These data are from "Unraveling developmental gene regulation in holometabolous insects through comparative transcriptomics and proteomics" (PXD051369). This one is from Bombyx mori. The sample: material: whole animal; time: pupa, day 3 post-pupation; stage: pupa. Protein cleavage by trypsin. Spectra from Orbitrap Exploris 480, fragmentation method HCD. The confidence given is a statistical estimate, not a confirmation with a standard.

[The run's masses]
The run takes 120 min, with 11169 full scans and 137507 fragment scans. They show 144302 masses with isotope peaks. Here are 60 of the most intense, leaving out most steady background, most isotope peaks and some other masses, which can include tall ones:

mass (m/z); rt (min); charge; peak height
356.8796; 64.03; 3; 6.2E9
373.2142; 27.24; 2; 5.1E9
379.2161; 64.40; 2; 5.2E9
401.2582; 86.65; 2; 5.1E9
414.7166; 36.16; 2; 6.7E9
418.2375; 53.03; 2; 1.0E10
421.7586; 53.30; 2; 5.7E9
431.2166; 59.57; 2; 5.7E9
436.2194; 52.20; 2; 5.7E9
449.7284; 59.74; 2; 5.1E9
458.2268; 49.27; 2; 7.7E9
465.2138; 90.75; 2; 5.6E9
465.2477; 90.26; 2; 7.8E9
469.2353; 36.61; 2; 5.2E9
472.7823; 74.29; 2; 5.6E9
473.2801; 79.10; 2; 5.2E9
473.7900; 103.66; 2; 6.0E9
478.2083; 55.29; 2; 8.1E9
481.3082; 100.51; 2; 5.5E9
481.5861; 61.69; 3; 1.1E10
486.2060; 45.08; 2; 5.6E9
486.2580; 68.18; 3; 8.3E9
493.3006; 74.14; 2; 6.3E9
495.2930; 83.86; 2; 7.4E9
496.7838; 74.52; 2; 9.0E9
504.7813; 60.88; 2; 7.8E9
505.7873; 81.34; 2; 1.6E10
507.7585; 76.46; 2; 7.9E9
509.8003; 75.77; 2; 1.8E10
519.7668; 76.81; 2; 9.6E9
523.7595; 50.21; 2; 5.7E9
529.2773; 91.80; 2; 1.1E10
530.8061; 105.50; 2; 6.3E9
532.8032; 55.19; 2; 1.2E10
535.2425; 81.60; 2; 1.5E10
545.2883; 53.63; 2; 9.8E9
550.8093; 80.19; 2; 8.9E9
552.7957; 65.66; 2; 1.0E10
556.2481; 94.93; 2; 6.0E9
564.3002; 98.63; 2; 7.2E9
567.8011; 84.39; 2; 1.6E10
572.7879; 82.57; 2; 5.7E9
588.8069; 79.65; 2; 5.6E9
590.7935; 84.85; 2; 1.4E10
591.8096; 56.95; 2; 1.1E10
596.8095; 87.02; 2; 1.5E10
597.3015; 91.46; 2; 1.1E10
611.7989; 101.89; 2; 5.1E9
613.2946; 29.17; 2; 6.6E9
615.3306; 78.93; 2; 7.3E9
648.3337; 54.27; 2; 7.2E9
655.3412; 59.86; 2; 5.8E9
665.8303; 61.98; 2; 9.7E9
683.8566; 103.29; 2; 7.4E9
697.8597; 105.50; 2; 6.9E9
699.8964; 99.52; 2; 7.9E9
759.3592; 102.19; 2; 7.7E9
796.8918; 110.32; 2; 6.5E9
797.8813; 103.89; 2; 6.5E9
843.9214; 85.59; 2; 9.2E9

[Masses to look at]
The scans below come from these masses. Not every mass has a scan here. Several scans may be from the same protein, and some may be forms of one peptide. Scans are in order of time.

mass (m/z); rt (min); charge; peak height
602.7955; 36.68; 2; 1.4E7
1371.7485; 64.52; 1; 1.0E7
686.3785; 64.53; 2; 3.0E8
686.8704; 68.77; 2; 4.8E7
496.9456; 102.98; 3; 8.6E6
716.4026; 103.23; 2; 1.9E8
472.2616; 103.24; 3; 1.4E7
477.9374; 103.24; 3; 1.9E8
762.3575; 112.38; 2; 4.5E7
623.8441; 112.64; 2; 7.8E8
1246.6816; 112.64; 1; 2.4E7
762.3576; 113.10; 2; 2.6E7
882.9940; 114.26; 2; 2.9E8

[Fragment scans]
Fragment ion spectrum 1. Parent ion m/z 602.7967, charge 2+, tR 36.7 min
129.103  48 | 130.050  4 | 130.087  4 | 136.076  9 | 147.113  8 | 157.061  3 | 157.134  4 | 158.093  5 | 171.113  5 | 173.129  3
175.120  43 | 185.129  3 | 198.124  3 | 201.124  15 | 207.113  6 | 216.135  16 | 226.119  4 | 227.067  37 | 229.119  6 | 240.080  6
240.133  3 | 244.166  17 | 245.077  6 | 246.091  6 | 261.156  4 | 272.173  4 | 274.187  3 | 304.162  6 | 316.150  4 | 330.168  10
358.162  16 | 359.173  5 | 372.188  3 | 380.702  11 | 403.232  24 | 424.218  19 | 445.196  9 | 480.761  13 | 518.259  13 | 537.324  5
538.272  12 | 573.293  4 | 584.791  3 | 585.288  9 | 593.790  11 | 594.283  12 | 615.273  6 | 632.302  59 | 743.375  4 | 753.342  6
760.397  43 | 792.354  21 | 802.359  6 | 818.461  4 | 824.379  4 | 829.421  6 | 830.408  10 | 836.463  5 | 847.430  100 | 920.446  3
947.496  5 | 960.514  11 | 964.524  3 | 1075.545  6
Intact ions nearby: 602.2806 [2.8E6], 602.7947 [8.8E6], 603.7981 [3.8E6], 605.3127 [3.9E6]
Peak labels: y1 (175.120); y2 (304.162); y3 (403.232); y4 (518.259); y5 (632.302); y6 (760.397); y6++ (380.702); y7 (847.430); y7++ (424.218); y8 (960.514); y8++ (480.761); y9 (1075.545); y9++ (538.272); b1 (130.050); b2 (245.077); b3 (358.162); b4 (445.196); b5 (573.293); b7 (802.359); y1-NH3 (158.093); y5-NH3 (615.273); y6-NH3 (743.375); y6-NH3++ (372.188); y7-H2O (829.421); y7-NH3 (830.408); b2-H2O (227.067); a3 (330.168); precursor-H2O++ (593.790); precursor-NH3++ (594.283); int LS-CO (173.129); int SK-H2O (198.124); int LS (201.124); int SK (216.135); int DL (229.119); int DLS (316.150)
Call: [Acetyl]-SDLSKNDVER (near certain)

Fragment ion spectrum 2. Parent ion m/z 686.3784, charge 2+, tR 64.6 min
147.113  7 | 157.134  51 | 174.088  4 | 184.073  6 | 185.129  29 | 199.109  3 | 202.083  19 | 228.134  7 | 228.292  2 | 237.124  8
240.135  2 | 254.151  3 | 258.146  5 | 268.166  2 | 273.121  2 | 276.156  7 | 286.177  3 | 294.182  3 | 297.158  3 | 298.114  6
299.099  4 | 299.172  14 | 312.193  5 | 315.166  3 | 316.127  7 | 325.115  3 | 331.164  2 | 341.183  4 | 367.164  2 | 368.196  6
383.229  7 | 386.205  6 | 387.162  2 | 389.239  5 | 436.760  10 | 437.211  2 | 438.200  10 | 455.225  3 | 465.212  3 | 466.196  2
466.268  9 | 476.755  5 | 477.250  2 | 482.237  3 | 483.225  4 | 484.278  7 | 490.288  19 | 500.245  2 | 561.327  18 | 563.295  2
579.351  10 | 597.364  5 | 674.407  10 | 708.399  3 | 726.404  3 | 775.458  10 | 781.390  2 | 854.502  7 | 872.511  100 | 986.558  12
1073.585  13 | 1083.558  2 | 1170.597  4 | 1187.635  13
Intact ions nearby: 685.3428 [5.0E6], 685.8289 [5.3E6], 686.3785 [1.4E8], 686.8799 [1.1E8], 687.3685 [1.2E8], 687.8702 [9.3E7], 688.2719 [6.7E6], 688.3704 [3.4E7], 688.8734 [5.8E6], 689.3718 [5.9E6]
Peak labels: y1 (147.113); y2 (276.156); y3 (389.239); y4 (490.288); y5 (561.327); y6 (674.407); y7 (775.458); y8 (872.511); y8++ (436.760); y9 (986.558); y10 (1073.585); y11 (1187.635); b2 (185.129); b3 (299.172); b4 (386.205); b5 (500.245); y2-H2O (258.146); y8-H2O (854.502); y11-NH3 (1170.597); b4-H2O (368.196); b5-H2O (482.237); b5-NH3 (483.225); a2 (157.134); int NS-CO (174.088); int NS-H2O (184.073); int PT (199.109); int NS (202.083); int LN (228.134); int TLA-H2O (268.166); int TLA (286.177); int PTL-H2O (294.182); int LNS-H2O (297.158); int NSN-H2O (298.114); int PTL (312.193); int LNS (315.166); int NSN (316.127); int PTLA (383.229); int PTLAT (484.278); int PTLATI (597.364)
Call: ALNSNPTLATIEK (near certain)

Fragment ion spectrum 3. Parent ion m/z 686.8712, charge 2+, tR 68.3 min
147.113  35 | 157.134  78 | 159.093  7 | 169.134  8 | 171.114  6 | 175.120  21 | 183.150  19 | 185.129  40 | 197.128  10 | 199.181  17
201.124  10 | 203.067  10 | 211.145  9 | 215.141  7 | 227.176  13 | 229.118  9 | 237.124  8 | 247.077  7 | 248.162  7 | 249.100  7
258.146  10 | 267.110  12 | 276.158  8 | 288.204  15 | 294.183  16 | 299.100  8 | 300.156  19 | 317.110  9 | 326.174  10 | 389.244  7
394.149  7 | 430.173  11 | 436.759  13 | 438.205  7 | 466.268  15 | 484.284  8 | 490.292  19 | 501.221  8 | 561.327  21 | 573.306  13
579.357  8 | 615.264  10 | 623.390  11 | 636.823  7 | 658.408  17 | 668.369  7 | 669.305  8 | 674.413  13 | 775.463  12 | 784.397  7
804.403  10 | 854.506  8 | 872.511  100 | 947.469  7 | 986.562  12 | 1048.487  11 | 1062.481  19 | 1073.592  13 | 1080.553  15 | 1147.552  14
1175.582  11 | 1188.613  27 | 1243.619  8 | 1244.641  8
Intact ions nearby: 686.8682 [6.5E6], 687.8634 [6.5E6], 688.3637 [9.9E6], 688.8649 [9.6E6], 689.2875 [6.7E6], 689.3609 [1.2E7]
Against scan 2, this peptide measures about 0.99 Da heavier. Recurring here: that scan's y4, y5, y6, y7, y8, y8++, y9 and y10. Moved by the same mass: scan 2's b3 to 300.156, y11 to 1188.613.
Peak labels: y1 (147.113); y2 (276.158); y3 (389.244); y4 (490.292); y5 (561.327); y6 (674.413); y7 (775.463); y8 (872.511); y8++ (436.759); y9 (986.562); y10 (1073.592); y11 (1188.613); b2 (185.129); b3 (300.156); y2-H2O (258.146); y8-H2O (854.506); b11-NH3 (1080.553); a2 (157.134); int TL-H2O (197.128); int LN[Deamidated]-CO (201.124); int N[Deamidated]S (203.067); int TL (215.141); int LN[Deamidated] (229.118); int N[Deamidated]SN-H2O (299.100); int N[Deamidated]SN (317.110)
Call: ALN[Deamidated]SNPTLATIEK (near certain)

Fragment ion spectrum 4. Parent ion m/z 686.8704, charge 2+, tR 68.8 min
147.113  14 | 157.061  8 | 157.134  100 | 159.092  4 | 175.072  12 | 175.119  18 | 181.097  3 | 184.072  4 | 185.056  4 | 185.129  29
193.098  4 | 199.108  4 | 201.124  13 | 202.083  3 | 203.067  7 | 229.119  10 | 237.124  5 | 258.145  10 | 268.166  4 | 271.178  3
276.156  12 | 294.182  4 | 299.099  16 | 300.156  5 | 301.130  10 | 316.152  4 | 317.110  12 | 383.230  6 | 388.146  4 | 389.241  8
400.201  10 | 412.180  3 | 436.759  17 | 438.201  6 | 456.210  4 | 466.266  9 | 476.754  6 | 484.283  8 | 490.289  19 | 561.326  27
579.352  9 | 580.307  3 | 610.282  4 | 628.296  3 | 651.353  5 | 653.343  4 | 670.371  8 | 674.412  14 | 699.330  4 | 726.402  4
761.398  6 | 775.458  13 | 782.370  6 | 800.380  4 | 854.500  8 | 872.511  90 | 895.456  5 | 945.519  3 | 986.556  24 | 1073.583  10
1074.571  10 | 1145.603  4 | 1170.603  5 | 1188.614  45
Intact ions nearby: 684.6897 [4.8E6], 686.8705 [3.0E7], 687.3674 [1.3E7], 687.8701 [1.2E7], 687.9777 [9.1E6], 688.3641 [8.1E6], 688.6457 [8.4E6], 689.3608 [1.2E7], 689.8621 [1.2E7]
Same precursor as scan 3. Shared peaks include that scan's y5, y6, y7, y8, y8++, y9, y10 and y11.
Peak labels: y1 (147.113); y2 (276.156); y3 (389.241); y4 (490.289); y5 (561.326); y6 (674.412); y7 (775.458); y8 (872.511); y8++ (436.759); y9 (986.556); y10 (1073.583); y11 (1188.614); y12++ (651.353); b2 (185.129); b3 (300.156); b7 (699.330); y2-H2O (258.145); y8-H2O (854.500); y11-H2O (1170.603); a2 (157.134); int N[Deamidated]S-CO (175.072); int PT-H2O (181.097); int SN-H2O (184.072); int N[Deamidated]S-H2O (185.056); int PT (199.108); int LN[Deamidated]-CO (201.124); int SN (202.083); int N[Deamidated]S (203.067); int LN[Deamidated] (229.119); int N[Deamidated]SN-H2O (299.099); int LN[Deamidated]S (316.152); int N[Deamidated]SN (317.110); int PTLA (383.230)
Call: ALN[Deamidated]SNPTLATIEK (near certain)

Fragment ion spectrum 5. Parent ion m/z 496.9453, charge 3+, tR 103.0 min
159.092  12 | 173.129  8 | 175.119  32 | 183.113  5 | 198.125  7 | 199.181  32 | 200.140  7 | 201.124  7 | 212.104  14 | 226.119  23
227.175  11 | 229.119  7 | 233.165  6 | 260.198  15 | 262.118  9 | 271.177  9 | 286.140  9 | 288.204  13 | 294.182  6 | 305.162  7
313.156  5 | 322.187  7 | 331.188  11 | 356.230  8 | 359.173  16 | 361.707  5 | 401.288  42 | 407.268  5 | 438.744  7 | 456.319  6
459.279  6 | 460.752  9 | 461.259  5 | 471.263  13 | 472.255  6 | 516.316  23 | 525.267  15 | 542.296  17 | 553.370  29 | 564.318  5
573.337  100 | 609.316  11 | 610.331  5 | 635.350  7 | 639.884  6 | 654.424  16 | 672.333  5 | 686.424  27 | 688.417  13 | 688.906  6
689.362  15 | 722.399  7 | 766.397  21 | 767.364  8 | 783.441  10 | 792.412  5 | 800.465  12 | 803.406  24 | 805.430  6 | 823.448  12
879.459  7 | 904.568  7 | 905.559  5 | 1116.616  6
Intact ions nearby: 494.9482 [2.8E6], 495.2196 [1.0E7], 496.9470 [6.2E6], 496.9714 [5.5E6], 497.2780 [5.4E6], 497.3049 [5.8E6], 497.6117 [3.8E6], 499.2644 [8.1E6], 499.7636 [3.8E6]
Peak labels: y1 (175.119); y2 (288.204); y3 (401.288); y4 (516.316); y5 (573.337); y6 (686.424); y7 (800.465); b3 (356.230); b4 (471.263); b5 (542.296); b6 (689.362); b7 (803.406); y2-NH3 (271.177); y7-NH3 (783.441); b2-NH3 (226.119); b5-NH3 (525.267); b6-NH3 (672.333); int LL-CO (199.181); int ID-CO (201.124); int LL (227.175); int ID (229.119); int FN (262.118); int LGD (286.140)
Call: [Carbamidomethyl]-GKIDAFNLGDLLR (toss-up); else GK[Carbamidomethyl]IDAFNLGDLLR (long shot)
Localization is not certain.

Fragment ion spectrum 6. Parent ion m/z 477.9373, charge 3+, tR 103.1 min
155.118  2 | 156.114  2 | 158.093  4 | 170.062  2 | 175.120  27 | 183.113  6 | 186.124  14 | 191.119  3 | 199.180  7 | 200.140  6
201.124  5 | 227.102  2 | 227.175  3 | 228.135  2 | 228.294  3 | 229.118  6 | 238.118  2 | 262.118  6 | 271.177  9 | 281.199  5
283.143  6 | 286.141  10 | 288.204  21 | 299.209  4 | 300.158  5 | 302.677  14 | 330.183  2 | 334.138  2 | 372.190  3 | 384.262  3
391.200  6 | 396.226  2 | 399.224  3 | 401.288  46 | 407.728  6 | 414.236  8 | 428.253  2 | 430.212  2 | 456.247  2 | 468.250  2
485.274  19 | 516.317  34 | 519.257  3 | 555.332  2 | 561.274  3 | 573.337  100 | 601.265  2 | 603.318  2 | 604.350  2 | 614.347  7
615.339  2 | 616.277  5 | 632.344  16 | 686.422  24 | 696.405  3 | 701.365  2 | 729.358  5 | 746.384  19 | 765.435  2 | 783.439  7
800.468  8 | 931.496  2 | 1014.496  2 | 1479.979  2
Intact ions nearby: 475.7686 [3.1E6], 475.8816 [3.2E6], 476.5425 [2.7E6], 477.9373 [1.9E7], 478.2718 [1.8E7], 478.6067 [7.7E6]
Peak labels: y1 (175.120); y2 (288.204); y3 (401.288); y4 (516.317); y5 (573.337); y6 (686.422); y7 (800.468); b2 (186.124); b3 (299.209); b4 (414.236); b5 (485.274); b6 (632.344); b7 (746.384); y1-NH3 (158.093); y2-NH3 (271.177); y3-NH3 (384.262); y5-H2O (555.332); y7-NH3 (783.439); b3-H2O (281.199); b4-H2O (396.226); b5-NH3 (468.250); b7-NH3 (729.358); b10-NH3 (1014.496); a6 (604.350); int LL-CO (199.180); int NL-CO (200.140); int ID-CO (201.124); int LL (227.175); int NL (228.135); int ID (229.118); int FN (262.118); int LGD (286.141); int IDA (300.158); int DAF (334.138); int LGDL (399.224); int KIDA (428.253)
Call: GKIDAFNLGDLLR (near certain)

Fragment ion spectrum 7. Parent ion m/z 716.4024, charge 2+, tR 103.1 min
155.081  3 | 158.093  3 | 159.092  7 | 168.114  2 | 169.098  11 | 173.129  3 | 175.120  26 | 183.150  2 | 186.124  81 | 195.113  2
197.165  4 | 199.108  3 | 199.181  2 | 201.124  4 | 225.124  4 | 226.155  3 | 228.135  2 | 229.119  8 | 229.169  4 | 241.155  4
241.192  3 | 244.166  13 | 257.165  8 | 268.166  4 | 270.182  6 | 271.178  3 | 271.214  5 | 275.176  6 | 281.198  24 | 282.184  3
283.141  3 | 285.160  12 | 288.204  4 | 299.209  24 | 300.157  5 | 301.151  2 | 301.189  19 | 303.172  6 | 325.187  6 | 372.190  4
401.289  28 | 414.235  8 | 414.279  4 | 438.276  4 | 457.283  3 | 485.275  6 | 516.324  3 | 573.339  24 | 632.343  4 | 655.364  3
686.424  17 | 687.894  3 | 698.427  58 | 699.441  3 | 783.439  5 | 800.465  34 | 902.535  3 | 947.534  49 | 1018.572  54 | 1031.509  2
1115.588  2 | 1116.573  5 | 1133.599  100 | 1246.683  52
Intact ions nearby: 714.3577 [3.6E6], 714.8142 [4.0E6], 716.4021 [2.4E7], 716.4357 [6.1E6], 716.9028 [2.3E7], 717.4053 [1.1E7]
The same neutral mass as scan 6, in a different charge state and at about the same time. The peaks in common include that scan's b5, b6, y1, y2, y3, y5, y6 and y7.
Peak labels: y1 (175.120); y2 (288.204); y3 (401.289); y5 (573.339); y6 (686.424); y7 (800.465); y8 (947.534); y9 (1018.572); y10 (1133.599); y11 (1246.683); y12++ (687.894); b2 (186.124); b3 (299.209); b4 (414.235); b5 (485.275); b6 (632.343); y1-NH3 (158.093); y2-NH3 (271.178); y7-NH3 (783.439); y10-H2O (1115.588); y10-NH3 (1116.573); b2-H2O (168.114); b2-NH3 (169.098); b3-H2O (281.198); b3-NH3 (282.184); a3 (271.214); int ID-CO (201.124); int NL (228.135); int ID (229.119); int IDA (300.157)
Call: GKIDAFNLGDLLR (near certain)

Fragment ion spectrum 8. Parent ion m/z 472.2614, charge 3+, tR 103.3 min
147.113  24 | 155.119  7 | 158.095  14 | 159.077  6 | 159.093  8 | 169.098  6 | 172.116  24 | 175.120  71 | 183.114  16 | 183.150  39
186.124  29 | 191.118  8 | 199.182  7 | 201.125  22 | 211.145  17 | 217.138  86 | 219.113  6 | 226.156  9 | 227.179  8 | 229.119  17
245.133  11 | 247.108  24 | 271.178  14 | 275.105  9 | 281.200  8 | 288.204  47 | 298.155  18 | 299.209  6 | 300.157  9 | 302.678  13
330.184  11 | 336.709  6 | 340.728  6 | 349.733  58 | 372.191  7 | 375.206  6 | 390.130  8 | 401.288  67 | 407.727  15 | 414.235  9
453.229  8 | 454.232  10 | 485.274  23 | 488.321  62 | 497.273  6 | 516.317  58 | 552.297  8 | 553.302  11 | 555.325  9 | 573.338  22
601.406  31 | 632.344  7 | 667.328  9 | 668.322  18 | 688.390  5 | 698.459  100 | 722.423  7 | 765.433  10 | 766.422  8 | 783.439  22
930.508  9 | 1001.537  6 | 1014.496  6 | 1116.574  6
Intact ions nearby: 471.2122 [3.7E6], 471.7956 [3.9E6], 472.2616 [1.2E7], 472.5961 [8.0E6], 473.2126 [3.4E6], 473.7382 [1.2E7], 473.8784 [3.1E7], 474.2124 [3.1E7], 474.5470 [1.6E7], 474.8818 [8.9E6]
Relative to scan 6, the neutral mass is about 17.03 Da lighter. Shared peaks include that scan's b4, b5, b6, y1, y2, y3, y4 and y5. Shifted by that mass: that scan's y7 to 783.439.
Peak labels: y1 (175.120); y2 (288.204); y3 (401.288); y4 (516.317); y5 (573.338); y7 (783.439); y8 (930.508); y9 (1001.537); y10 (1116.574); b2 (186.124); b3 (299.209); b4 (414.235); b5 (485.274); b6 (632.344); b10 (1014.496); y1-NH3 (158.095); y2-NH3 (271.178); y5-H2O (555.325); y7-H2O (765.433); b2-NH3 (169.098); b3-H2O (281.200); int IDA (300.157)
Call: GKIDAFN[Ammonia-loss]LGDLLR (likely)

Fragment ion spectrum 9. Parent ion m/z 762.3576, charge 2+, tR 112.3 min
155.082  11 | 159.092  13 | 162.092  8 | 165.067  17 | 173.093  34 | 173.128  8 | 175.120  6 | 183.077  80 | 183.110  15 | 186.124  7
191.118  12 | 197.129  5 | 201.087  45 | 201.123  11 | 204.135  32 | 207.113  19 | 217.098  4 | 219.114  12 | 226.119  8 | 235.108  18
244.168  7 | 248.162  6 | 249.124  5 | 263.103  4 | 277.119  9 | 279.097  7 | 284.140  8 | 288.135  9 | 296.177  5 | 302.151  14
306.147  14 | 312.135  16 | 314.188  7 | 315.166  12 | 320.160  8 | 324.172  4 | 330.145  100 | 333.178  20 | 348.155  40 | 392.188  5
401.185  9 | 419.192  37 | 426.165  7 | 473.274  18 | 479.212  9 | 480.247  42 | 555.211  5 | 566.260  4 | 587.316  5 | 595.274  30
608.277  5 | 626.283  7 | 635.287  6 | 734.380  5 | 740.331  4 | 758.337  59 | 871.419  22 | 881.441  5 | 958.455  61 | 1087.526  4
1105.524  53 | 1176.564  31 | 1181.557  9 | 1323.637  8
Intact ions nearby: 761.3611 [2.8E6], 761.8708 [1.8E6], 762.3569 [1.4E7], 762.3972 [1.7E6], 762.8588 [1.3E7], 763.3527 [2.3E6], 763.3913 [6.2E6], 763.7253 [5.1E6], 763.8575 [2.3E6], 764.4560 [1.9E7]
Peak labels: y2 (204.135); y3 (333.178); y4 (480.247); y5 (595.274); y6 (758.337); y7 (871.419); y8 (958.455); y9 (1105.524); y10 (1176.564); y11 (1323.637); b2 (201.087); b3 (348.155); b4 (419.192); b5 (566.260); y2-H2O (186.124); y3-H2O (315.166); y6-H2O (740.331); b2-H2O (183.077); b3-H2O (330.145); b4-H2O (401.185); b6-H2O (635.287); a2 (173.093); a3 (320.160); int SI-CO (173.128); int FA-CO (191.118); int SI (201.123); int SF-CO (207.113); int SF-H2O (217.098); int FA (219.114); int SF (235.108); int FE-CO (249.124); int DF (263.103); int FE (277.119); int YD (279.097); int SFA-H2O (288.135); int SFA (306.147); int YDF (426.165); int SIYD (479.212); int YDFE (555.211)
Call: [Acetyl]-ASFAFSIYDFEGK (very likely)

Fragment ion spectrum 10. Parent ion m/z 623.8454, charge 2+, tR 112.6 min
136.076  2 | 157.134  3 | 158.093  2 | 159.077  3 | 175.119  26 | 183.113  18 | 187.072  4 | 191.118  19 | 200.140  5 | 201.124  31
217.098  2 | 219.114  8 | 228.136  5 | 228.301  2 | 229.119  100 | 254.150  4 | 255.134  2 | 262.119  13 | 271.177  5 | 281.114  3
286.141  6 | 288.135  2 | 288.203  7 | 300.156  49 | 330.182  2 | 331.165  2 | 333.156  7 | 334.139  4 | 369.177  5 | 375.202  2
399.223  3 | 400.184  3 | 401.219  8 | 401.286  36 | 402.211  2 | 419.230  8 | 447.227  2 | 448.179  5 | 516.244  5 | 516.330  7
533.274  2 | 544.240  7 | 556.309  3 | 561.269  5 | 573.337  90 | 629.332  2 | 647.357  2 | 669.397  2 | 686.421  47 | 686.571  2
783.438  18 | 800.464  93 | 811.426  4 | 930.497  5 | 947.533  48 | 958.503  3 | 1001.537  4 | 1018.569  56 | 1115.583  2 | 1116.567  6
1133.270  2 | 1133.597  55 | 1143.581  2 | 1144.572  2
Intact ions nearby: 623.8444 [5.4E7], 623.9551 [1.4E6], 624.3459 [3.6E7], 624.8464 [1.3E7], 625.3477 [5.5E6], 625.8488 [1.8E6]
Against scan 6, this peptide measures about 185.11 Da lighter. The peaks in common include scan 6's y1, y2, y3, y5, y6 and y7. Shifted by that mass: that scan's b4 to 229.119 (b2 here), b5 to 300.156 (b3 here), b6 to 447.227 (b4 here), b7 to 561.269 (b5 here).
Peak labels: y1 (175.119); y2 (288.203); y3 (401.286); y5 (573.337); y6 (686.421); y7 (800.464); y8 (947.533); y9 (1018.569); y10 (1133.597); b2 (229.119); b3 (300.156); b4 (447.227); b5 (561.269); y1-NH3 (158.093); y2-NH3 (271.177); y5-NH3 (556.309); y6-NH3 (669.397); y7-NH3 (783.438); y9-NH3 (1001.537); y10-H2O (1115.583); y10-NH3 (1116.567); b5-NH3 (544.240); a2 (201.124); a4 (419.230); a5 (533.274); int DA-CO (159.077); int DA (187.072); int AF-CO (191.118); int NL-CO (200.140); int AF (219.114); int NL (228.136); int FN (262.119); int LGD (286.141); int AFN (333.156); int DAF (334.139); int FNL (375.202); int LGDL (399.223); int NLGD (400.184)
Call: IDAFNLGDLLR (near certain)

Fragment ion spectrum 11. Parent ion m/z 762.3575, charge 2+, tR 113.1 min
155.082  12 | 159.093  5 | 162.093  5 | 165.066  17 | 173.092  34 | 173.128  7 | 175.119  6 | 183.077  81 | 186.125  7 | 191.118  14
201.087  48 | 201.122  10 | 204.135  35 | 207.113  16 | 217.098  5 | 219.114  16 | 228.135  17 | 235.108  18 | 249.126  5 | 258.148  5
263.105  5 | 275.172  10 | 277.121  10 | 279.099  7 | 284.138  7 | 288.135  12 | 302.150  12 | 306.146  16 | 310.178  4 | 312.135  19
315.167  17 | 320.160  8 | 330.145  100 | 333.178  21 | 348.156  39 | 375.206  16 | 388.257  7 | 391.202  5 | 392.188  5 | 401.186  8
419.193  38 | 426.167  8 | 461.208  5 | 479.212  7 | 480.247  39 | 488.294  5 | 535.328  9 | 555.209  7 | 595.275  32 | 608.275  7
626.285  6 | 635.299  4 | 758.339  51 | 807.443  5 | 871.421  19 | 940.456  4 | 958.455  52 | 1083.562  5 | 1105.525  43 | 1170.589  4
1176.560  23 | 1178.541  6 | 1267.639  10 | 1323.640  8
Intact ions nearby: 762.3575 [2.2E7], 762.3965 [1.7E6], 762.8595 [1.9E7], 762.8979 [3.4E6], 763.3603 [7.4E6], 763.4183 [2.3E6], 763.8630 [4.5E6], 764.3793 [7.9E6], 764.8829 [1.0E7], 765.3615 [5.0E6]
The same precursor as scan 9. The peaks in common include that scan's y4, y5, y6, y7, y8, y9, y10 and y11.
Peak labels: y2 (204.135); y3 (333.178); y4 (480.247); y5 (595.275); y6 (758.339); y7 (871.421); y8 (958.455); y9 (1105.525); y10 (1176.560); y11 (1323.640); b2 (201.087); b3 (348.156); b4 (419.193); y2-H2O (186.125); y3-H2O (315.167); b2-H2O (183.077); b3-H2O (330.145); b4-H2O (401.186); a2 (173.092); a3 (320.160); a4 (391.202); int SI-CO (173.128); int FA-CO (191.118); int SI (201.122); int SF-CO (207.113); int SF-H2O (217.098); int FA (219.114); int SF (235.108); int FE-CO (249.126); int DF (263.105); int FE (277.121); int YD (279.099); int SFA-H2O (288.135); int SFA (306.146); int YDF (426.167); int SIYD (479.212); int YDFE (555.209)
Call: [Acetyl]-ASFAFSIYDFEGK (very likely)

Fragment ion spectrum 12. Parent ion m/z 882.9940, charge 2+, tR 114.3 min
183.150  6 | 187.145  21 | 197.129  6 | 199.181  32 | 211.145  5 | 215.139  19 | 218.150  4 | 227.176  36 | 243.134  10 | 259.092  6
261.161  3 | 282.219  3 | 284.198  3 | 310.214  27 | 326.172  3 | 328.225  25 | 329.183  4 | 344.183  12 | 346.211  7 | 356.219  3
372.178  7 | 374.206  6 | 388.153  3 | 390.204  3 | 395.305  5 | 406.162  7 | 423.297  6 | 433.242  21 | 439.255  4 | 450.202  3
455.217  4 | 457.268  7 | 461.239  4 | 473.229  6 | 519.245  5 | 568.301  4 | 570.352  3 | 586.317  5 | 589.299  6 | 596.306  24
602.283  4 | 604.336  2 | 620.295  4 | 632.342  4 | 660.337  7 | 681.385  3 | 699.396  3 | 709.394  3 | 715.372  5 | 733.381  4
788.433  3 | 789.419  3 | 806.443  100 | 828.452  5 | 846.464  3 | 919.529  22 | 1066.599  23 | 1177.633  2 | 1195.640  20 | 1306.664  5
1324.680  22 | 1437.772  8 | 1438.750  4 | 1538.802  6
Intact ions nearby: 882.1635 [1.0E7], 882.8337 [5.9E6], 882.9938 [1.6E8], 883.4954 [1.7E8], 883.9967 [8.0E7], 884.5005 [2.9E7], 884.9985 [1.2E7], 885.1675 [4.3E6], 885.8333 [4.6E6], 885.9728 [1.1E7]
Peak labels: y2 (218.150); y3 (346.211); y4 (433.242); y5 (596.306); y6 (709.394); y7 (806.443); y8 (919.529); y9 (1066.599); y10 (1195.640); y11 (1324.680); y12 (1437.772); b2 (227.176); b3 (328.225); b5 (570.352); b6 (699.396); b7 (846.464); y3-NH3 (329.183); y7-H2O (788.433); y7-NH3 (789.419); y10-H2O (1177.633); y11-H2O (1306.664); b3-H2O (310.214); b4-H2O (423.297); b6-H2O (681.385); b7-H2O (828.452); a2 (199.181); int LP-CO (183.150); int LT-CO (187.145); int LT-H2O (197.129); int LP (211.145); int LT (215.139); int LE (243.134); int EE (259.092); int FL (261.161); int TLE-H2O (326.172); int TLE (344.183); int LEE (372.178); int PIY (374.206); int EEF-H2O (388.153); int EFL (390.204); int EEF (406.162); int YSQA (450.202); int LTLE (457.268); int PIYS (461.239); int TLEE (473.229); int LEEF (519.245); int PIYSQ (589.299); int PIYSQA (660.337)
Call: LLTLEEFLPIYSQAK (near certain)

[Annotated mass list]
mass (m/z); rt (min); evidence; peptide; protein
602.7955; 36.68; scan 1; [Acetyl]-SDLSKNDVER; Myosin light chain alkali (A0A8R2QXX4)
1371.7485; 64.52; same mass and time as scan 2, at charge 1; ALNSNPTLATIEK; Myosin light chain alkali (A0A8R2QXX4)
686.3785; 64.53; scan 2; ALNSNPTLATIEK; Myosin light chain alkali (A0A8R2QXX4)
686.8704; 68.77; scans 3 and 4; ALN[Deamidated]SNPTLATIEK; Myosin light chain alkali (A0A8R2QXX4)
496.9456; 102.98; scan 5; [Carbamidomethyl]-GKIDAFNLGDLLR (uncertain); Myosin light chain alkali (A0A8R2QXX4), if the peptide is right
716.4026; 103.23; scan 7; GKIDAFNLGDLLR; Myosin light chain alkali (A0A8R2QXX4)
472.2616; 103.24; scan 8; GKIDAFN[Ammonia-loss]LGDLLR (uncertain); Myosin light chain alkali (A0A8R2QXX4), if the peptide is right
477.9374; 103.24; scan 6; GKIDAFNLGDLLR; Myosin light chain alkali (A0A8R2QXX4)
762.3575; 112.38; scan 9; [Acetyl]-ASFAFSIYDFEGK; Myosin light chain alkali (A0A8R2QXX4)
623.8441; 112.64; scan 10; IDAFNLGDLLR; Myosin light chain alkali (A0A8R2QXX4)
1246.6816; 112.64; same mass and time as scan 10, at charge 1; IDAFNLGDLLR; Myosin light chain alkali (A0A8R2QXX4)
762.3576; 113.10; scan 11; [Acetyl]-ASFAFSIYDFEGK; Myosin light chain alkali (A0A8R2QXX4)
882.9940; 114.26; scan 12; LLTLEEFLPIYSQAK; Myosin light chain alkali (A0A8R2QXX4)

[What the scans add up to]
- Scans 1, 2, 3, 4, 6, 7, 9, 10, 11 and 12: 6 peptides of Myosin light chain alkali (A0A8R2QXX4). These scans cover residues 2-50 and 61-75 of its 172 residues. Scans 5 and 8 may belong here too.